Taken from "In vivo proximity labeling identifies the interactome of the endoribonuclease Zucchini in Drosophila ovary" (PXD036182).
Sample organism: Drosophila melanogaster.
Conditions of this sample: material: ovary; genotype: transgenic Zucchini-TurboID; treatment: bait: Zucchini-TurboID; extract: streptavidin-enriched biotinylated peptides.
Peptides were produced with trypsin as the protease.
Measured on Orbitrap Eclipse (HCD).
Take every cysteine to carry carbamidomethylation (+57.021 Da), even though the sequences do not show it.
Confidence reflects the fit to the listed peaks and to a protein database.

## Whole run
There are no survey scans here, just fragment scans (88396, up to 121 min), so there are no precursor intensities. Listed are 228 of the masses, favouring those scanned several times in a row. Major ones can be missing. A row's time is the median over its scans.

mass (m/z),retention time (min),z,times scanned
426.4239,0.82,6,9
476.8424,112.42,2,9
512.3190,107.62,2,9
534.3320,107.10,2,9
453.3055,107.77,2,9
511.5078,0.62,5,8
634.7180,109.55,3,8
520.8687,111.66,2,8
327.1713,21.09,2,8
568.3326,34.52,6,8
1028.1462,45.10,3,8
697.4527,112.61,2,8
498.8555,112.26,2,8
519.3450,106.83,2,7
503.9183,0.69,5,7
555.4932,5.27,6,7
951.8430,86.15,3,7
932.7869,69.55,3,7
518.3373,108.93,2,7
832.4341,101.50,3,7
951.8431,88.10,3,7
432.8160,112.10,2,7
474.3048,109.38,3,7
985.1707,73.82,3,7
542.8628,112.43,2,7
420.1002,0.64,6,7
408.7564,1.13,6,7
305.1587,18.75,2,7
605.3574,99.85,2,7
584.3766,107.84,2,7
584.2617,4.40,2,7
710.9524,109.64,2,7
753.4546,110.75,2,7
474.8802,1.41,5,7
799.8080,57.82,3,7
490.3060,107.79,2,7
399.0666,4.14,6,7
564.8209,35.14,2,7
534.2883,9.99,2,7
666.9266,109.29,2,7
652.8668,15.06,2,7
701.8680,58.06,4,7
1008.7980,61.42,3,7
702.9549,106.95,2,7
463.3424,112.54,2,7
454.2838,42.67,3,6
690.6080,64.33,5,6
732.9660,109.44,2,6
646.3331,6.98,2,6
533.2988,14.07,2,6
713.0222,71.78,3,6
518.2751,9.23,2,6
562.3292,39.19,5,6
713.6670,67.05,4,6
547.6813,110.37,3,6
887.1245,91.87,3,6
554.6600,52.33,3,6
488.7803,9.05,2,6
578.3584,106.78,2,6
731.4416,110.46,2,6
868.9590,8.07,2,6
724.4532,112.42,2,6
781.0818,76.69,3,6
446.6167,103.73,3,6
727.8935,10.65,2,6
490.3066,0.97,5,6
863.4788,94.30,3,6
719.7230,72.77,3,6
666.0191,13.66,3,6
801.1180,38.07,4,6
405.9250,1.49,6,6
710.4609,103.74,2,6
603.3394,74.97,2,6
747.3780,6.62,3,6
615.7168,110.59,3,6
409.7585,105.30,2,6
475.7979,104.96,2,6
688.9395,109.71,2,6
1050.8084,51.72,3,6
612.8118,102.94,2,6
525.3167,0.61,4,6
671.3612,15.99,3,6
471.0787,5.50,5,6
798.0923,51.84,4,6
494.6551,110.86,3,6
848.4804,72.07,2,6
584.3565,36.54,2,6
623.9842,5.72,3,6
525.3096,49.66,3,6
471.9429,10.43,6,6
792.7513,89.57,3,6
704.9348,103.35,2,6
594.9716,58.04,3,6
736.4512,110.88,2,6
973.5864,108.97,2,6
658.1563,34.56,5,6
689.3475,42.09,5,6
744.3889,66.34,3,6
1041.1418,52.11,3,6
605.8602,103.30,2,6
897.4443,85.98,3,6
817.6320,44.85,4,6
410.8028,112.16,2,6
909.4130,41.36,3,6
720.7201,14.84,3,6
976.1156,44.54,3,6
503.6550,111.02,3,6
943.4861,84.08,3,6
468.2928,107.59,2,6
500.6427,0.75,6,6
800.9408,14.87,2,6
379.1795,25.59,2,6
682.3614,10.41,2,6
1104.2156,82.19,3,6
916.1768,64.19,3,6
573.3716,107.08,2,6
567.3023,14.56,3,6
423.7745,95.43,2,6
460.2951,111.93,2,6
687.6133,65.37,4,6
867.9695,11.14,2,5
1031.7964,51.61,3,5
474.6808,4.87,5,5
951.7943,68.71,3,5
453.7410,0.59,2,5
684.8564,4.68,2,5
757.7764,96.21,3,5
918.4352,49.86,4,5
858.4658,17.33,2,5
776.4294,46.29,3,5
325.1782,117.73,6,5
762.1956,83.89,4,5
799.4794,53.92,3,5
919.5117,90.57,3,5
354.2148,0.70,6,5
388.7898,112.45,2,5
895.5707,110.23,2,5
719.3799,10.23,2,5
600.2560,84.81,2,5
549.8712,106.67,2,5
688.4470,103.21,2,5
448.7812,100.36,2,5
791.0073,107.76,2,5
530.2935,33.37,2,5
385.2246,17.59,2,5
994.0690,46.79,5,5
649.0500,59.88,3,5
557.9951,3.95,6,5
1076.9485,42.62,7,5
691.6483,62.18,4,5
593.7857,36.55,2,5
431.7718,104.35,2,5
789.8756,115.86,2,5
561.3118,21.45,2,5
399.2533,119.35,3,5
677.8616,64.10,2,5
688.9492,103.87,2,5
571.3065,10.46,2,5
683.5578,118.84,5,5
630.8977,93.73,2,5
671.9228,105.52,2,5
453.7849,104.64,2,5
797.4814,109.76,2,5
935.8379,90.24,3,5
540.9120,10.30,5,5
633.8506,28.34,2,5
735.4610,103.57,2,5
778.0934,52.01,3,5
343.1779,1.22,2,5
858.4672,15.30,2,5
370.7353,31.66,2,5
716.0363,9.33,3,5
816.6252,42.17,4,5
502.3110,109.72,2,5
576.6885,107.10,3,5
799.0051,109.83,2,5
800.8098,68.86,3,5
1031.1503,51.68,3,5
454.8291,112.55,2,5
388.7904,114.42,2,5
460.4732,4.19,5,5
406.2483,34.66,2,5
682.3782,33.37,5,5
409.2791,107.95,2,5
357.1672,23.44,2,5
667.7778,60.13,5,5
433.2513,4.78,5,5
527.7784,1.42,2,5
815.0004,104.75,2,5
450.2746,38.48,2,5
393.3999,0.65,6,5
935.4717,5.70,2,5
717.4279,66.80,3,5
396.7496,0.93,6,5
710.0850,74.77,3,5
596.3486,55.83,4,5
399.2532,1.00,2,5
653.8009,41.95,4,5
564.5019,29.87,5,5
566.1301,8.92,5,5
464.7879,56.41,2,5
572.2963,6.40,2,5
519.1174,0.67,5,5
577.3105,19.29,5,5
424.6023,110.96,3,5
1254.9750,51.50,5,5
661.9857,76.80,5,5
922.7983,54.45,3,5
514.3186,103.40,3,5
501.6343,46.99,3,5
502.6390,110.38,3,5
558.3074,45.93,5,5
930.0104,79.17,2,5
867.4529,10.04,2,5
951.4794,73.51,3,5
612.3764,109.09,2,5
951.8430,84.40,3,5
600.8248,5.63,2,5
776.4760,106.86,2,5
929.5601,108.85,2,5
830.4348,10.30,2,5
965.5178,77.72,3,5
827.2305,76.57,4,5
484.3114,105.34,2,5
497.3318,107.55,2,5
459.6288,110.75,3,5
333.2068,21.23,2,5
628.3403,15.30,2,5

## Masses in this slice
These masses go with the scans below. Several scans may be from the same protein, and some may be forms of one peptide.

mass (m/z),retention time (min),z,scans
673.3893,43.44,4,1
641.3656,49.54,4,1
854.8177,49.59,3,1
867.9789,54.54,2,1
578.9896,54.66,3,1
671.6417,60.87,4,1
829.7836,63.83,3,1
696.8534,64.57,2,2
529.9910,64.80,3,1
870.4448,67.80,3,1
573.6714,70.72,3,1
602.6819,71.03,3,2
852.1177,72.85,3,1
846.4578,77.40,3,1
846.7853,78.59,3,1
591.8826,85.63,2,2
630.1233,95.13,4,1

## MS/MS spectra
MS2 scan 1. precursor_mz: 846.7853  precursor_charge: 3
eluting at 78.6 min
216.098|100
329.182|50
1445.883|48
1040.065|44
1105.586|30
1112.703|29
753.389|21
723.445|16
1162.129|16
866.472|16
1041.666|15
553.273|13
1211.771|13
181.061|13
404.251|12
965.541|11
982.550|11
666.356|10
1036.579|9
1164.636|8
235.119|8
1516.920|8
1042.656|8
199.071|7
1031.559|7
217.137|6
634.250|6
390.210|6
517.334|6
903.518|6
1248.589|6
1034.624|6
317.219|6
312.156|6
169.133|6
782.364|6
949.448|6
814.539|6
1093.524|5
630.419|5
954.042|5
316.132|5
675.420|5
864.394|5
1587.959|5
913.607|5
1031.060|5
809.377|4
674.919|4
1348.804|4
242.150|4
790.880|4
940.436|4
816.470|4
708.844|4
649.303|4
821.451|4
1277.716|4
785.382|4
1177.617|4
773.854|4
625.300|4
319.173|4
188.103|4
First choice: SQLMN(+0.98)GTSMAAPHVAGAVALLISGLK (0.90)
Source protein: Tripeptidyl-peptidase 2 (TppII, Q9V6K1)
Labelled peaks:
188.103  a2
199.071  b2-NH3
216.098  b2
235.119  int(PH)
242.150  int(QL)
312.156  b3-NH3
317.219  y3
329.182  b3
404.251  y4
517.334  y5
630.419  y6
674.919  y14²⁺
675.420  y14²⁺ isotope
723.445  y15²⁺
814.539  y8
903.518  y19²⁺
913.607  y9
954.042  y20²⁺
982.550  y21²⁺
1031.060  y22-H2O²⁺
1031.559  y22-NH3²⁺
1040.065  y22²⁺
1041.666  y11
1105.586  y23²⁺
1112.703  y12
1162.129  y24²⁺
1211.771  y13
1445.883  y15
1516.920  y16
1587.959  y17

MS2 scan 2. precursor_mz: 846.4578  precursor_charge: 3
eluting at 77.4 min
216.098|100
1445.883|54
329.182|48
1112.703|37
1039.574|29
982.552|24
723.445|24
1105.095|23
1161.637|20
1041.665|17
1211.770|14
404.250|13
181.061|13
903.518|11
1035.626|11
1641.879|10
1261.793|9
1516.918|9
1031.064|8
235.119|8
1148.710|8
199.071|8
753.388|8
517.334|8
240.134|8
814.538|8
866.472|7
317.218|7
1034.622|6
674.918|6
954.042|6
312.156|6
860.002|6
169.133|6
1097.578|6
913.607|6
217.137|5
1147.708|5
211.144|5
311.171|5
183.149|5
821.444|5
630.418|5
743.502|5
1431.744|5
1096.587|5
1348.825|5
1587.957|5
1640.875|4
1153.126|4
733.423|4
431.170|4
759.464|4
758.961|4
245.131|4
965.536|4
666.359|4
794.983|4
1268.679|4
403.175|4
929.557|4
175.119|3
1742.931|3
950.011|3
Compared with scan 1, the neutral mass is about 0.98 Da lighter. The peaks in common include that scan's y14²⁺, y15, y15²⁺, y16, y17, y19²⁺, y20²⁺ and y21²⁺. Shifted by that mass, divided by the ion's charge: that scan's y22²⁺ to 1039.574, y23²⁺ to 1105.095, y24²⁺ to 1161.637.
First choice: SQLMNGTSMAAPHVAGAVALLISGLK (0.99)
Source protein: Tripeptidyl-peptidase 2 (TppII, Q9V6K1)
Labelled peaks:
199.071  b2-NH3
216.098  b2
217.137  int(LM-CO)
235.119  int(PH)
240.134  int(AAP)
245.131  int(LM)
311.171  b3-H2O
312.156  b3-NH3
317.218  y3
329.182  b3
404.250  y4
517.334  y5
630.418  y6
674.918  y14²⁺
723.445  y15²⁺
743.502  y7
758.961  y16²⁺
759.464  y16²⁺ isotope
814.538  y8
860.002  y18²⁺
903.518  y19²⁺
913.607  y9
954.042  y20²⁺
982.552  y21²⁺
1031.064  y22-NH3²⁺
1039.574  y22²⁺
1041.665  y11
1096.587  y23-NH3²⁺
1105.095  y23²⁺
1112.703  y12
1153.126  y24-NH3²⁺
1161.637  y24²⁺
1211.770  y13
1348.825  y14
1445.883  y15
1516.918  y16
1587.957  y17

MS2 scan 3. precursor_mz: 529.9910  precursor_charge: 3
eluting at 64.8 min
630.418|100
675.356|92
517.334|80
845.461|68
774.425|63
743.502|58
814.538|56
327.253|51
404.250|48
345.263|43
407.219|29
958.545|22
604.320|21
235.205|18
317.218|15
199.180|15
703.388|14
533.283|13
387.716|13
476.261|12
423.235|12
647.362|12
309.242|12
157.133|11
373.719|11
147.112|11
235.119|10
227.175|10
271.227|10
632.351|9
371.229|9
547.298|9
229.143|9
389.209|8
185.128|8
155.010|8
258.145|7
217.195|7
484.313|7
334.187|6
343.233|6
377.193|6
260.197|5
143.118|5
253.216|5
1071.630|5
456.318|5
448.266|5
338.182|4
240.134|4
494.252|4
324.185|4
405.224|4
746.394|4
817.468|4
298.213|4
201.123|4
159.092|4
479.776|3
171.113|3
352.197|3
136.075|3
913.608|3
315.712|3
Against scan 2, the neutral mass is about 949.40 Da lighter. The peaks in common include that scan's y3, y4, y5, y6, y7, y8 and y9.
First choice: AAPHVAGAVALLISGLK (0.99)
Source protein: Tripeptidyl-peptidase 2 (TppII, Q9V6K1)
Labelled peaks:
143.118  int(VA-CO)
147.112  y1
157.133  int(AL-CO)
171.113  int(VA)
185.128  int(AL)
199.180  int(LL-CO)
201.123  int(IS)
227.175  int(LL)
235.119  int(PH)
240.134  b3
258.145  int(ISG)
260.197  y2
298.213  int(ALL)
315.712  y6²⁺
317.218  y3
334.187  int(PHV)
338.182  b8²⁺
371.229  int(LISG)
377.193  b4
387.716  b9²⁺
404.250  y4
405.224  int(APHV)
423.235  b10²⁺
448.266  a5
476.261  b5
479.776  b11²⁺
484.313  y10-NH3²⁺
517.334  y5
533.283  int(PHVAGA)
547.298  b6
604.320  b7
630.418  y6
647.362  a8
675.356  b8
743.502  y7
774.425  b9
814.538  y8
817.468  a10
845.461  b10
913.608  y9
958.545  b11
1071.630  b12

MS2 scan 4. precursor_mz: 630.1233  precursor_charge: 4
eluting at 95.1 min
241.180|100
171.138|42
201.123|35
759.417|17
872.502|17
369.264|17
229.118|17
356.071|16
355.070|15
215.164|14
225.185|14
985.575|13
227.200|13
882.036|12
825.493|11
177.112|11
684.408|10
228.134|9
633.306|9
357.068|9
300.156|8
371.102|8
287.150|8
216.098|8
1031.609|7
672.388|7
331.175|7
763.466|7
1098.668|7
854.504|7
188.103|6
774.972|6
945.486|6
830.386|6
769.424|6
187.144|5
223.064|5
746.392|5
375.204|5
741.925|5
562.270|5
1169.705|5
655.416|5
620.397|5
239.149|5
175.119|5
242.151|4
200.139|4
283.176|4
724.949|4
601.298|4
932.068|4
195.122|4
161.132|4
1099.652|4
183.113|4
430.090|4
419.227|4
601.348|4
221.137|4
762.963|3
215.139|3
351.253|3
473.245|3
First choice: VQNIAEVLTTGVHILRNGISLLR via the M+1 peak (0.90)
Source protein: Tyrosine--tRNA ligase, mitochondrial (TyrRS-m, Q9W107)
Labelled peaks:
175.119  y1
200.139  a2
228.134  b2
774.972  y14²⁺
825.493  y15²⁺
882.036  y16²⁺
1031.609  y19²⁺

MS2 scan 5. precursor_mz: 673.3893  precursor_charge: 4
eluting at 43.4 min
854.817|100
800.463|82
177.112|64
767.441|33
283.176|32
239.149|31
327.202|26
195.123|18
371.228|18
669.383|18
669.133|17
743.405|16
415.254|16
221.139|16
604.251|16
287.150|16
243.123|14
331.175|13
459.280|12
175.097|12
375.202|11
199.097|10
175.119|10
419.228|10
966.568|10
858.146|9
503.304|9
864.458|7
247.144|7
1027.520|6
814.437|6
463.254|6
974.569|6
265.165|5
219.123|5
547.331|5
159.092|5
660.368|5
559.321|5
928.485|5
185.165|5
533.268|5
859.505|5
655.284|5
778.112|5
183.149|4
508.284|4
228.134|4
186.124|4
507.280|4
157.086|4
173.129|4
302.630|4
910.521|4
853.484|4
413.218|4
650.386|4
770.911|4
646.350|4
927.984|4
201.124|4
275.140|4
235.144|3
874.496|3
First choice: KYVSSPLRLSTRVLYIAPITQER (0.90)
Source protein: Tripeptidyl-peptidase 2 (TppII, Q9V6K1)
Labelled peaks:
175.119  y1
275.140  b2-NH3
533.268  y4
646.350  y5
669.133  precursor-NH3⁴⁺
669.383  precursor-NH3⁴⁺ isotope
743.405  y6
767.441  y20³⁺
800.463  y21³⁺
814.437  y7
854.817  y22³⁺
974.569  b17²⁺

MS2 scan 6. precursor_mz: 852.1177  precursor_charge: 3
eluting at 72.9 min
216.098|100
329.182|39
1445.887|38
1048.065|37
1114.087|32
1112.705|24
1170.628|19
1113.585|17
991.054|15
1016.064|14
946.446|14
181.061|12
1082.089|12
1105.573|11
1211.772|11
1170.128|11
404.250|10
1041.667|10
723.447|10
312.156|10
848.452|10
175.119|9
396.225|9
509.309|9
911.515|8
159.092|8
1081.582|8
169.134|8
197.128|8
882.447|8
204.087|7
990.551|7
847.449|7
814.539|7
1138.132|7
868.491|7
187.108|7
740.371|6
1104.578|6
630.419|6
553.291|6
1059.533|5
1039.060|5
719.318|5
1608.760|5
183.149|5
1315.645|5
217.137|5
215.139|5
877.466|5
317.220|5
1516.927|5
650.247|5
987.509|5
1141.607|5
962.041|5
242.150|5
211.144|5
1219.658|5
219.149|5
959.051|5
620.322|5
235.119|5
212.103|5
Compared with scan 1, the neutral mass is about 16.00 Da heavier. Shared peaks include that scan's y6, y8, y11, y12, y13, y15, y15²⁺ and y16. Moved by the same mass, divided by the ion's charge: scan 1's y19²⁺ to 911.515, y20²⁺ to 962.041, y21²⁺ to 990.551, y22²⁺ to 1048.065, y23²⁺ to 1113.585.
First choice: SQLMN(+0.98)GTSM(+15.99)AAPHVAGAVALLISGLK (0.95)
Source protein: Tripeptidyl-peptidase 2 (TppII, Q9V6K1)
Labelled peaks:
216.098  b2
235.119  int(PH)
242.150  int(QL)
312.156  b3-NH3
317.220  y3
329.182  b3
404.250  y4
630.419  y6
723.447  y15²⁺
814.539  y8
911.515  y19²⁺
962.041  y20²⁺
990.551  y21²⁺
991.054  y21²⁺ isotope
1016.064  y22-CH4SO²⁺
1039.060  y22-H2O²⁺
1041.667  y11
1048.065  y22²⁺
1081.582  y23-CH4SO²⁺
1082.089  y23-CH4SO²⁺ isotope
1104.578  y23-H2O²⁺
1112.705  y12
1113.585  y23²⁺
1114.087  y23²⁺ isotope
1138.132  y24-CH4SO²⁺
1170.128  y24²⁺
1170.628  y24²⁺ isotope
1211.772  y13
1445.887  y15
1516.927  y16

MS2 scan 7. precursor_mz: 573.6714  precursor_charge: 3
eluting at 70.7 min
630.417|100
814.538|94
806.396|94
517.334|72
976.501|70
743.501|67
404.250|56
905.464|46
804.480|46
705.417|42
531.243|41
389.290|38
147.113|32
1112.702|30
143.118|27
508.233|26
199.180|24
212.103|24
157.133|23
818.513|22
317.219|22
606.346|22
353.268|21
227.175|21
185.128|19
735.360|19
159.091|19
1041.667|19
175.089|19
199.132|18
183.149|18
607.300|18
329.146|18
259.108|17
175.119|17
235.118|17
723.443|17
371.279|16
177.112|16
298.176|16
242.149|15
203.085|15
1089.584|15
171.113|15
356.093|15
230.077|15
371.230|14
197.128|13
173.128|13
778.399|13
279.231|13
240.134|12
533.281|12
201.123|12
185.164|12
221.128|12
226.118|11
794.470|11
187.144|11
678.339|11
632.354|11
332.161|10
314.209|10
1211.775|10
Compared with scan 3, the neutral mass is about 131.04 Da heavier. Shared peaks include that scan's y1, y3, y4, y5, y6, y7 and y8. Shifted by that mass: that scan's b4 to 508.233 (b5 here), b5 to 607.300 (b6 here), b6 to 678.339 (b7 here), b7 to 735.360 (b8 here), b8 to 806.396 (b9 here).
First choice: MAAPHVAGAVALLISGLK (0.99)
Source protein: Tripeptidyl-peptidase 2 (TppII, Q9V6K1)
Labelled peaks:
143.118  int(VA-CO)
147.113  y1
157.133  int(AL-CO)
171.113  int(VA)
173.128  int(IS-CO)
175.089  a2
185.128  int(AL)
199.180  int(LL-CO)
201.123  int(IS)
203.085  b2
227.175  int(LL)
235.118  int(PH)
240.134  int(AAP)
242.149  int(AVA)
314.209  int(LIS)
317.219  y3
371.230  int(LISG)
404.250  y4
508.233  b5
517.334  y5
533.281  int(PHVAGA)
607.300  b6
630.417  y6
678.339  b7
723.443  y15²⁺
735.360  b8
743.501  y7
778.399  a9
806.396  b9
814.538  y8
905.464  b10
976.501  b11
1041.667  y11
1089.584  b12
1112.702  y12
1211.775  y13

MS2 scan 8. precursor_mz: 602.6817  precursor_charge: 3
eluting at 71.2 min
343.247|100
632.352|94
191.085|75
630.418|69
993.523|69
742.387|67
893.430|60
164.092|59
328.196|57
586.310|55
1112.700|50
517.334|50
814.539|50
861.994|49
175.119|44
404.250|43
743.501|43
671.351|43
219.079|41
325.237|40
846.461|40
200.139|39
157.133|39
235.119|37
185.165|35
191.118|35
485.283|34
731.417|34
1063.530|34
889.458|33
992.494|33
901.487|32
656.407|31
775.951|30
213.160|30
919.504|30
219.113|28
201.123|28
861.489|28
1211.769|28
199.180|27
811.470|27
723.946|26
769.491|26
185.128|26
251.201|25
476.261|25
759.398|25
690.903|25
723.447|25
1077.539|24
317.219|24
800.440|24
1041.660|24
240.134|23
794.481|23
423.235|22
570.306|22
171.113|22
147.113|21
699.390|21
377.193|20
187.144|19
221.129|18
Against scan 7, this peptide measures about 87.03 Da heavier. The peaks in common include that scan's y5, y6, y7, y8, y11, y12, y13 and y15²⁺. Shifted by that mass: that scan's b9 to 893.430 (b10 here), b10 to 992.494 (b11 here), b11 to 1063.530 (b12 here).
First choice: SMAAPHVAGAVALLISGLK (0.99)
Source protein: Tripeptidyl-peptidase 2 (TppII, Q9V6K1)
Labelled peaks:
147.113  y1
191.085  a2
219.079  b2
240.134  int(AAP)
317.219  y3
377.193  int(AAPH)
404.250  y4
517.334  y5
630.418  y6
723.447  y15²⁺
723.946  y15²⁺ isotope
743.501  y7
794.481  y17²⁺
814.539  y8
893.430  b10
992.494  b11
1041.660  y11
1063.530  b12
1112.700  y12
1211.769  y13

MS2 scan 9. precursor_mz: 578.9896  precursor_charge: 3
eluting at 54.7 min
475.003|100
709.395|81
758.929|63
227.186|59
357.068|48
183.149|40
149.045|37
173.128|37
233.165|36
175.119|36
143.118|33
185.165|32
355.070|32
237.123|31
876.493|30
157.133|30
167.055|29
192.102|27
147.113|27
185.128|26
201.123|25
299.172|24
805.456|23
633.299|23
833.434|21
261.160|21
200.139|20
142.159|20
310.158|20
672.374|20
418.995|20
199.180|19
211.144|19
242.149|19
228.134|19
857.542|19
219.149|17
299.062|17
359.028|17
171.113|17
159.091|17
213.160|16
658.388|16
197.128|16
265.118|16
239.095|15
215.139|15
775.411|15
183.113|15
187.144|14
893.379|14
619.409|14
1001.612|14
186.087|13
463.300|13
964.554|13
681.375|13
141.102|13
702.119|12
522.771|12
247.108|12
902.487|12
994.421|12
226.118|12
First choice: QVYQNLLAFNLNVAK (0.90)
Source protein: Tripeptidyl-peptidase 2 (TppII, Q9V6K1)
Labelled peaks:
147.113  y1
200.139  a2
201.123  y2-NH3
228.134  b2
633.299  b5
658.388  y6
805.456  y7
876.493  y8

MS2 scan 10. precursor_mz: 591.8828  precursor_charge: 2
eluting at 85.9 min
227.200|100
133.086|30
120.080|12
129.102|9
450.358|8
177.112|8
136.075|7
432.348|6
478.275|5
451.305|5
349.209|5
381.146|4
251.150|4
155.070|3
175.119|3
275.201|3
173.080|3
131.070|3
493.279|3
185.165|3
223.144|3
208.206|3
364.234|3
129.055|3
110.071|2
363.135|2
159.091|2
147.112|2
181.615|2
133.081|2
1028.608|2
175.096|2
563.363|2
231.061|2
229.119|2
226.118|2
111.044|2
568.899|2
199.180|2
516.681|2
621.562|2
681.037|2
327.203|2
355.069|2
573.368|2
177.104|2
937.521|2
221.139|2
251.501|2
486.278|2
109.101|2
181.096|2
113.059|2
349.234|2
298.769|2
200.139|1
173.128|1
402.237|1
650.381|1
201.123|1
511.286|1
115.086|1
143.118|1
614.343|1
First choice: no confident match

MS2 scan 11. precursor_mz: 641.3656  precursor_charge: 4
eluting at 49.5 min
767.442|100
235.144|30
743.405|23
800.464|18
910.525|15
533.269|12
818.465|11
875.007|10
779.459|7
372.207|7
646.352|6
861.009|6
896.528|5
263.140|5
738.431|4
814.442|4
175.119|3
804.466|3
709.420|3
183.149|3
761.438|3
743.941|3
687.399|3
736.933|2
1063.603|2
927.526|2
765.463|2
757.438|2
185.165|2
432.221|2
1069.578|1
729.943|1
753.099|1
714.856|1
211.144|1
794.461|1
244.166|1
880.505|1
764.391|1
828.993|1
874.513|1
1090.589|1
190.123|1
Compared with scan 5, the neutral mass is about 128.09 Da lighter. The peaks in common include scan 5's y1, y4, y5, y6, y7, y20³⁺ and y21³⁺. Moved by the same mass, divided by the ion's charge: scan 5's b17²⁺ to 910.525 (b16²⁺ here).
First choice: YVSSPLRLSTRVLYIAPITQER (0.99)
Source protein: Tripeptidyl-peptidase 2 (TppII, Q9V6K1)
Labelled peaks:
175.119  y1
183.149  int(PL-CO)
211.144  int(PL)
235.144  a2
263.140  b2
372.207  y6²⁺
432.221  y3
533.269  y4
646.352  y5
709.420  y18³⁺
736.933  b13²⁺
738.431  y19³⁺
743.405  y6
767.442  y20³⁺
800.464  y21³⁺
814.442  y7
818.465  b14²⁺
875.007  b15²⁺
880.505  y15²⁺
910.525  b16²⁺
927.526  y8
1090.589  y9

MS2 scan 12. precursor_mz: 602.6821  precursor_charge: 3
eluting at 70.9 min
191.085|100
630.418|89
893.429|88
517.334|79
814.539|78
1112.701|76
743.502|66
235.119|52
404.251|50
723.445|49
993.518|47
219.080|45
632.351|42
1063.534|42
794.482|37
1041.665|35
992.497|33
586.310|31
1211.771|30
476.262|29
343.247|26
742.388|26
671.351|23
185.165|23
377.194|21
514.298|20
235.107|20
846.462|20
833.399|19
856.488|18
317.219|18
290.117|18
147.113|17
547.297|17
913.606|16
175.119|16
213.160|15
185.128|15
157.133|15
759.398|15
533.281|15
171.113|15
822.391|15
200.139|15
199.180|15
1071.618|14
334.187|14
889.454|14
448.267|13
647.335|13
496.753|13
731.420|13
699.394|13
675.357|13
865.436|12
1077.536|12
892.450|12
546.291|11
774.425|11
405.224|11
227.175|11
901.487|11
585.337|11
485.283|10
Same precursor as scan 8 and at about the same time. Shared peaks include scan 8's y6, y7, y8, y11, y12, y13, y15²⁺ and y17²⁺.
First choice: SMAAPHVAGAVALLISGLK (0.99)
Source protein: Tripeptidyl-peptidase 2 (TppII, Q9V6K1)
Labelled peaks:
147.113  y1
157.133  int(AL-CO)
171.113  int(VA)
185.128  int(AL)
191.085  a2
199.180  int(LL-CO)
219.080  b2
227.175  int(LL)
235.119  int(PH)
290.117  b3
317.219  y3
334.187  int(PHV)
377.194  int(AAPH)
404.251  y4
405.224  int(APHV)
496.753  b11²⁺
517.334  y5
533.281  int(PHVAGA)
630.418  y6
723.445  y15²⁺
743.502  y7
794.482  y17²⁺
814.539  y8
822.391  b9
865.436  a10
893.429  b10
913.606  y9
992.497  b11
1041.665  y11
1063.534  b12
1112.701  y12
1211.771  y13

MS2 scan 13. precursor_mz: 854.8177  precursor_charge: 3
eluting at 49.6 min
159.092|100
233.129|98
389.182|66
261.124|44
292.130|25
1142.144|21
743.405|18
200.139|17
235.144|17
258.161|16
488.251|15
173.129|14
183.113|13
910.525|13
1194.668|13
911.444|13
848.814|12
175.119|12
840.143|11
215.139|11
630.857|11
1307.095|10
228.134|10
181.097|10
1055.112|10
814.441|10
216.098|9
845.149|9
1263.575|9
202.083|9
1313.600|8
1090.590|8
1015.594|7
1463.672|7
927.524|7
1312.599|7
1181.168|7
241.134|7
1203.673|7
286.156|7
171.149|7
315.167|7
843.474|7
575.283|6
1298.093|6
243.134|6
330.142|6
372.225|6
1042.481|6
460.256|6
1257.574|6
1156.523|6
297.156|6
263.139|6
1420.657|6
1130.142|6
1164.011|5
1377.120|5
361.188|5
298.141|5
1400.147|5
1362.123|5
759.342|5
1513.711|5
Same neutral mass as scan 11, at another charge and at about the same time. Recurring here: that scan's b2, b16²⁺, y1, y6, y7, y8 and y9.
First choice: YVSSPLRLSTRVLYIAPITQER (0.90)
Source protein: Tripeptidyl-peptidase 2 (TppII, Q9V6K1)
Labelled peaks:
175.119  y1
235.144  a2
263.139  b2
315.167  y5-NH3²⁺
630.857  b11²⁺
743.405  y6
814.441  y7
848.814  precursor-H2O³⁺
910.525  b16²⁺
927.524  y8
1015.594  b18²⁺
1055.112  y18-NH3²⁺
1090.590  y9
1130.142  b20²⁺
1142.144  y20-NH3²⁺
1194.668  b21²⁺
1203.673  y10

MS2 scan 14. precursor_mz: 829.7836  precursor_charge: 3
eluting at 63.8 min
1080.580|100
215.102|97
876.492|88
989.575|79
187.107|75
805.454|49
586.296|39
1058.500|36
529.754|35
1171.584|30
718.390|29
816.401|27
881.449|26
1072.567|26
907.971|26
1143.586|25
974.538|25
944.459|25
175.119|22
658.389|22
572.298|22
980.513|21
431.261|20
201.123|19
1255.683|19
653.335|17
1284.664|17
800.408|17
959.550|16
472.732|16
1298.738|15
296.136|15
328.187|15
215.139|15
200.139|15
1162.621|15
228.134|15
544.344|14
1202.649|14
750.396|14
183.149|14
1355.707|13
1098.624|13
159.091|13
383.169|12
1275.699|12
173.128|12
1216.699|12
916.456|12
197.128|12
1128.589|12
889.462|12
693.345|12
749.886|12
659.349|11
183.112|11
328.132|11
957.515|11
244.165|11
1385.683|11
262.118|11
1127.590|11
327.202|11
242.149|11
Relative to scan 9, this peptide measures about 752.38 Da heavier. Recurring here: scan 9's y6, y7 and y8. Shifted by that mass: scan 9's b2 to 980.513 (b9 here), b5 to 1385.683 (b12 here).
First choice: DVIPDGRQVYQNLLAFNLNVAK (0.99)
Source protein: Tripeptidyl-peptidase 2 (TppII, Q9V6K1)
Labelled peaks:
187.107  a2
200.139  y2-H2O
201.123  y2-NH3
215.102  b2
228.134  int(QV)
262.118  int(FN)
327.202  int(LNV)
328.187  b3
431.261  y4
544.344  y5
572.298  b10²⁺
653.335  int(PDGRQV)
658.389  y6
693.345  b12²⁺
749.886  b13²⁺
805.454  y7
876.492  y8
881.449  b8
974.538  y17²⁺
980.513  b9
989.575  y9
1080.580  y19²⁺
1143.586  b10
1216.699  y11
1385.683  b12

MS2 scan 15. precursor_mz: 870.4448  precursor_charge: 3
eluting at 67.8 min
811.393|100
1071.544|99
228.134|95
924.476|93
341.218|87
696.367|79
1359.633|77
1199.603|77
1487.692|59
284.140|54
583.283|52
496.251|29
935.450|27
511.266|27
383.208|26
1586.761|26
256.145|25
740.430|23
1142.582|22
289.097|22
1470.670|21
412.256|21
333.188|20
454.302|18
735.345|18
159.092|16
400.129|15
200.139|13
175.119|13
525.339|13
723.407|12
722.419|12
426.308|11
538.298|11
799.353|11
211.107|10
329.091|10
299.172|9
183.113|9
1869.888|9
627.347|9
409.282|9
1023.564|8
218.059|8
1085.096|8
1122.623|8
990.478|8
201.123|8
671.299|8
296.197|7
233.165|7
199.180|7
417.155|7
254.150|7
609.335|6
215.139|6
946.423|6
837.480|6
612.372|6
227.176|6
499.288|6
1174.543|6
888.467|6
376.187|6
First choice: LNLIASQPWVQCGAFLDLSYGTR (0.99)
Source protein: Tripeptidyl-peptidase 2 (TppII, Q9V6K1)
Labelled peaks:
159.092  W immonium
175.119  y1
183.113  int(LS-H2O)
199.180  int(LI-CO)
200.139  a2
201.123  int(LS)
211.107  b2-NH3
218.059  int(CG)
227.176  int(LI)
228.134  b2
256.145  int(PW-CO)
284.140  int(PW)
289.097  int(QC)
333.188  y3
341.218  b3
376.187  int(FLD)
383.208  int(PWV)
412.256  int(NLIA)
417.155  int(QCGA)
426.308  a4
454.302  b4
496.251  y4
511.266  int(QPWV)
525.339  b5
583.283  y5
612.372  b6
671.299  int(PWVQC)
696.367  y6
722.419  b7-H2O
723.407  b7-NH3
735.345  y13-H2O²⁺
740.430  b7
811.393  y7
837.480  b8
924.476  y8
935.450  y16²⁺
990.478  y17-H2O²⁺
1023.564  b9
1071.544  y9
1122.623  b10
1142.582  y10
1199.603  y11
1359.633  y12
1470.670  y13-NH3
1487.692  y13
1586.761  y14
1869.888  y16

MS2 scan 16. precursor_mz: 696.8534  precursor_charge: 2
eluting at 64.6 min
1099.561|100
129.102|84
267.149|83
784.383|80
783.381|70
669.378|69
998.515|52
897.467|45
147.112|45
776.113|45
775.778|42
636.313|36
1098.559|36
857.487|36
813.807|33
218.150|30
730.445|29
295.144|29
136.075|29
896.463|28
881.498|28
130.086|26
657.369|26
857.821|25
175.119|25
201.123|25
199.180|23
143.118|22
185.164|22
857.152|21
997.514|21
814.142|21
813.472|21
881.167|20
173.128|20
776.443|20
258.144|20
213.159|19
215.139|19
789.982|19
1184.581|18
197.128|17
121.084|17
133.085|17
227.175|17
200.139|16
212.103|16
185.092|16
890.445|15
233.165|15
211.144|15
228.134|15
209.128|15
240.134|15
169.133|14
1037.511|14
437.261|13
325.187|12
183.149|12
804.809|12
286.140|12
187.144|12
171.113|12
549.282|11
First choice: FFTTLFSCLTR (0.99)
Source protein: 18S rRNA (guanine-N(7))-methyltransferase (Dmel\CG10903, Q9VHW6)
Labelled peaks:
175.119  y1
267.149  a2
295.144  b2
549.282  y4
636.313  y5
783.381  y6
896.463  y7
997.514  y8
1098.559  y9

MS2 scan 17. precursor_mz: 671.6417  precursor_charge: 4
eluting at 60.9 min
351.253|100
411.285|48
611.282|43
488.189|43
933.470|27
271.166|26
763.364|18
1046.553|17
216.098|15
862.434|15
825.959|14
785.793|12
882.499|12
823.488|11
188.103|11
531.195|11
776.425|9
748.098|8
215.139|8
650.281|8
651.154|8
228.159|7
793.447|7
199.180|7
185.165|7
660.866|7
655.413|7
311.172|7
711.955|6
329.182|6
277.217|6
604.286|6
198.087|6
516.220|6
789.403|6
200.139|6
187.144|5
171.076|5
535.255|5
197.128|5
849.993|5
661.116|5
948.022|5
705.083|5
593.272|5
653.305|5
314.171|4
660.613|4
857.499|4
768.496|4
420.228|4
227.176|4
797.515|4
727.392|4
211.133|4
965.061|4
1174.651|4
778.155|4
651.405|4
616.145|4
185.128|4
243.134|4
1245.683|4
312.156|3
First choice: NTLIEALSKKGIAVAKLAVLDDCIK (0.99)
Source protein: Tripeptidyl-peptidase 2 (TppII, Q9V6K1)
Labelled peaks:
188.103  a2
198.087  b2-H2O
216.098  b2
311.172  b3-H2O
312.156  b3-NH3
314.171  int(IEA)
329.182  b3
420.228  y3
535.255  y4
650.281  y5
705.083  y20³⁺
748.098  y21³⁺
763.364  y6
785.793  y22³⁺
793.447  y15²⁺
823.488  y23³⁺
857.499  y16²⁺
862.434  y7
933.470  y8
965.061  y18²⁺
1046.553  y9
1174.651  y10
1245.683  y11

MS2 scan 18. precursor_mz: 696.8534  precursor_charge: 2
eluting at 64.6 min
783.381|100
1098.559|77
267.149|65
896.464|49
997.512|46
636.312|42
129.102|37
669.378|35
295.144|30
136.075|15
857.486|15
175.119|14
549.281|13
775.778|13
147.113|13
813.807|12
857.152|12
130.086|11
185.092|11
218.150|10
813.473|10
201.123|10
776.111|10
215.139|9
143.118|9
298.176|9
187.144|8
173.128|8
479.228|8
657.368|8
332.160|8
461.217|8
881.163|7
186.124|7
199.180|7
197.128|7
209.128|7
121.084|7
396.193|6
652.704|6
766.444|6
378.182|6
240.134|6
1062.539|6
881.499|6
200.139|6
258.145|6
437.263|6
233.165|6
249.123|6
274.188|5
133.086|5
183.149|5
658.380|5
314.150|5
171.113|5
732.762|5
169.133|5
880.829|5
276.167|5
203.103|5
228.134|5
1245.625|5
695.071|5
Same precursor as scan 16 and at about the same time. Recurring here: that scan's b2, y1, y4, y5, y6, y7, y8 and y9.
First choice: FFTTLFSCLTR (0.99)
Source protein: 18S rRNA (guanine-N(7))-methyltransferase (Dmel\CG10903, Q9VHW6)
Labelled peaks:
175.119  y1
185.092  int(TT-H2O)
187.144  int(TL-CO)
197.128  int(TL-H2O)
203.103  int(TT)
215.139  int(TL)
249.123  int(FT)
267.149  a2
276.167  y2
295.144  b2
378.182  b3-H2O
396.193  b3
479.228  b4-H2O
549.281  y4
636.312  y5
783.381  y6
896.464  y7
997.512  y8
1098.559  y9
1245.625  y10

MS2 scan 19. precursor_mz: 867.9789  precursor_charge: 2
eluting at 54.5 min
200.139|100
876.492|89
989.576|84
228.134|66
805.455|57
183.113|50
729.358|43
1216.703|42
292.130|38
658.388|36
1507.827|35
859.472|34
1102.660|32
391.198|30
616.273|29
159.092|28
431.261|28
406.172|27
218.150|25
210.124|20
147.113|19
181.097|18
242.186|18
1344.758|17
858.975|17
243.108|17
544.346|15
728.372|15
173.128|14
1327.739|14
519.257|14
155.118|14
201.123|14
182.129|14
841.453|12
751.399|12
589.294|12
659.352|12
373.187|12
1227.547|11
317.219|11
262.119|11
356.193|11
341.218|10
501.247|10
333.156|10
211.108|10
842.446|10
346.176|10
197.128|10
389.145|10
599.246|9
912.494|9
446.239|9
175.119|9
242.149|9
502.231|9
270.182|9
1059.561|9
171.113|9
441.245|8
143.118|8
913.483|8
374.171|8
The same neutral mass as scan 9, at another charge and at about the same time. The peaks in common include that scan's b2, y1, y6, y7 and y8.
First choice: QVYQNLLAFNLNVAK (0.99)
Source protein: Tripeptidyl-peptidase 2 (TppII, Q9V6K1)
Labelled peaks:
143.118  int(VA-CO)
147.113  y1
171.113  int(VA)
200.139  a2
201.123  y2-NH3
210.124  b2-H2O
211.108  b2-NH3
218.150  y2
228.134  b2
243.108  int(QN)
262.119  int(FN)
292.130  int(YQ)
317.219  y3
333.156  int(AFN)
341.218  int(NLL)
356.193  int(QNL)
373.187  b3-H2O
374.171  b3-NH3
391.198  b3
406.172  int(YQN)
431.261  y4
441.245  int(NLNV)
446.239  int(LAFN)
501.247  b4-H2O
502.231  b4-NH3
519.257  b4
544.346  y5
616.273  b5-NH3
658.388  y6
728.372  b6-H2O
729.358  b6-NH3
805.455  y7
841.453  b7-H2O
842.446  b7-NH3
858.975  precursor-H2O²⁺
859.472  b7
876.492  y8
912.494  b8-H2O
913.483  b8-NH3
989.576  y9
1059.561  b9-H2O
1102.660  y10
1216.703  y11
1327.739  y12-NH3
1344.758  y12
1507.827  y13

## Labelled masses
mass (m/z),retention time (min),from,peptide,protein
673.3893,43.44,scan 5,KYVSSPLRLSTRVLYIAPITQER,TppII
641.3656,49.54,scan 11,YVSSPLRLSTRVLYIAPITQER,TppII
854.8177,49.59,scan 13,YVSSPLRLSTRVLYIAPITQER,TppII
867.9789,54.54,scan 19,QVYQNLLAFNLNVAK,TppII
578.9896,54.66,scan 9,QVYQNLLAFNLNVAK,TppII
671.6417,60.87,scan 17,NTLIEALSKKGIAVAKLAVLDDCIK,TppII
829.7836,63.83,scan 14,DVIPDGRQVYQNLLAFNLNVAK,TppII
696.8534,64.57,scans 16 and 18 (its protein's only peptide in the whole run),FFTTLFSCLTR,18S rRNA (guanine-N(7))-methyltransferase (Q9VHW6) (rests on one peptide)
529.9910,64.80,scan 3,AAPHVAGAVALLISGLK,TppII
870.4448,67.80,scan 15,LNLIASQPWVQCGAFLDLSYGTR,TppII
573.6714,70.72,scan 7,MAAPHVAGAVALLISGLK,TppII
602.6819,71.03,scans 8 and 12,SMAAPHVAGAVALLISGLK,TppII
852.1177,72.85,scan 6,SQLMN(+0.98)GTSM(+15.99)AAPHVAGAVALLISGLK,TppII
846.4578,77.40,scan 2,SQLMNGTSMAAPHVAGAVALLISGLK,TppII
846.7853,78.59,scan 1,SQLMN(+0.98)GTSMAAPHVAGAVALLISGLK,TppII
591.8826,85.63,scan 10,unknown,-
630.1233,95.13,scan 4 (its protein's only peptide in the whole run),VQNIAEVLTTGVHILRNGISLLR via the M+1 peak,TyrRS-m (rests on one peptide)

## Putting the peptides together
- Scans 1, 2, 3, 5, 6, 7, 8, 9, 11, 12, 13, 14, 15, 17 and 19: 10 peptides of Tripeptidyl-peptidase 2 (TppII, Q9V6K1). These scans cover residues 542-567, 675-697, 926-947, 1050-1072 and 1325-1349 of its 1441 residues.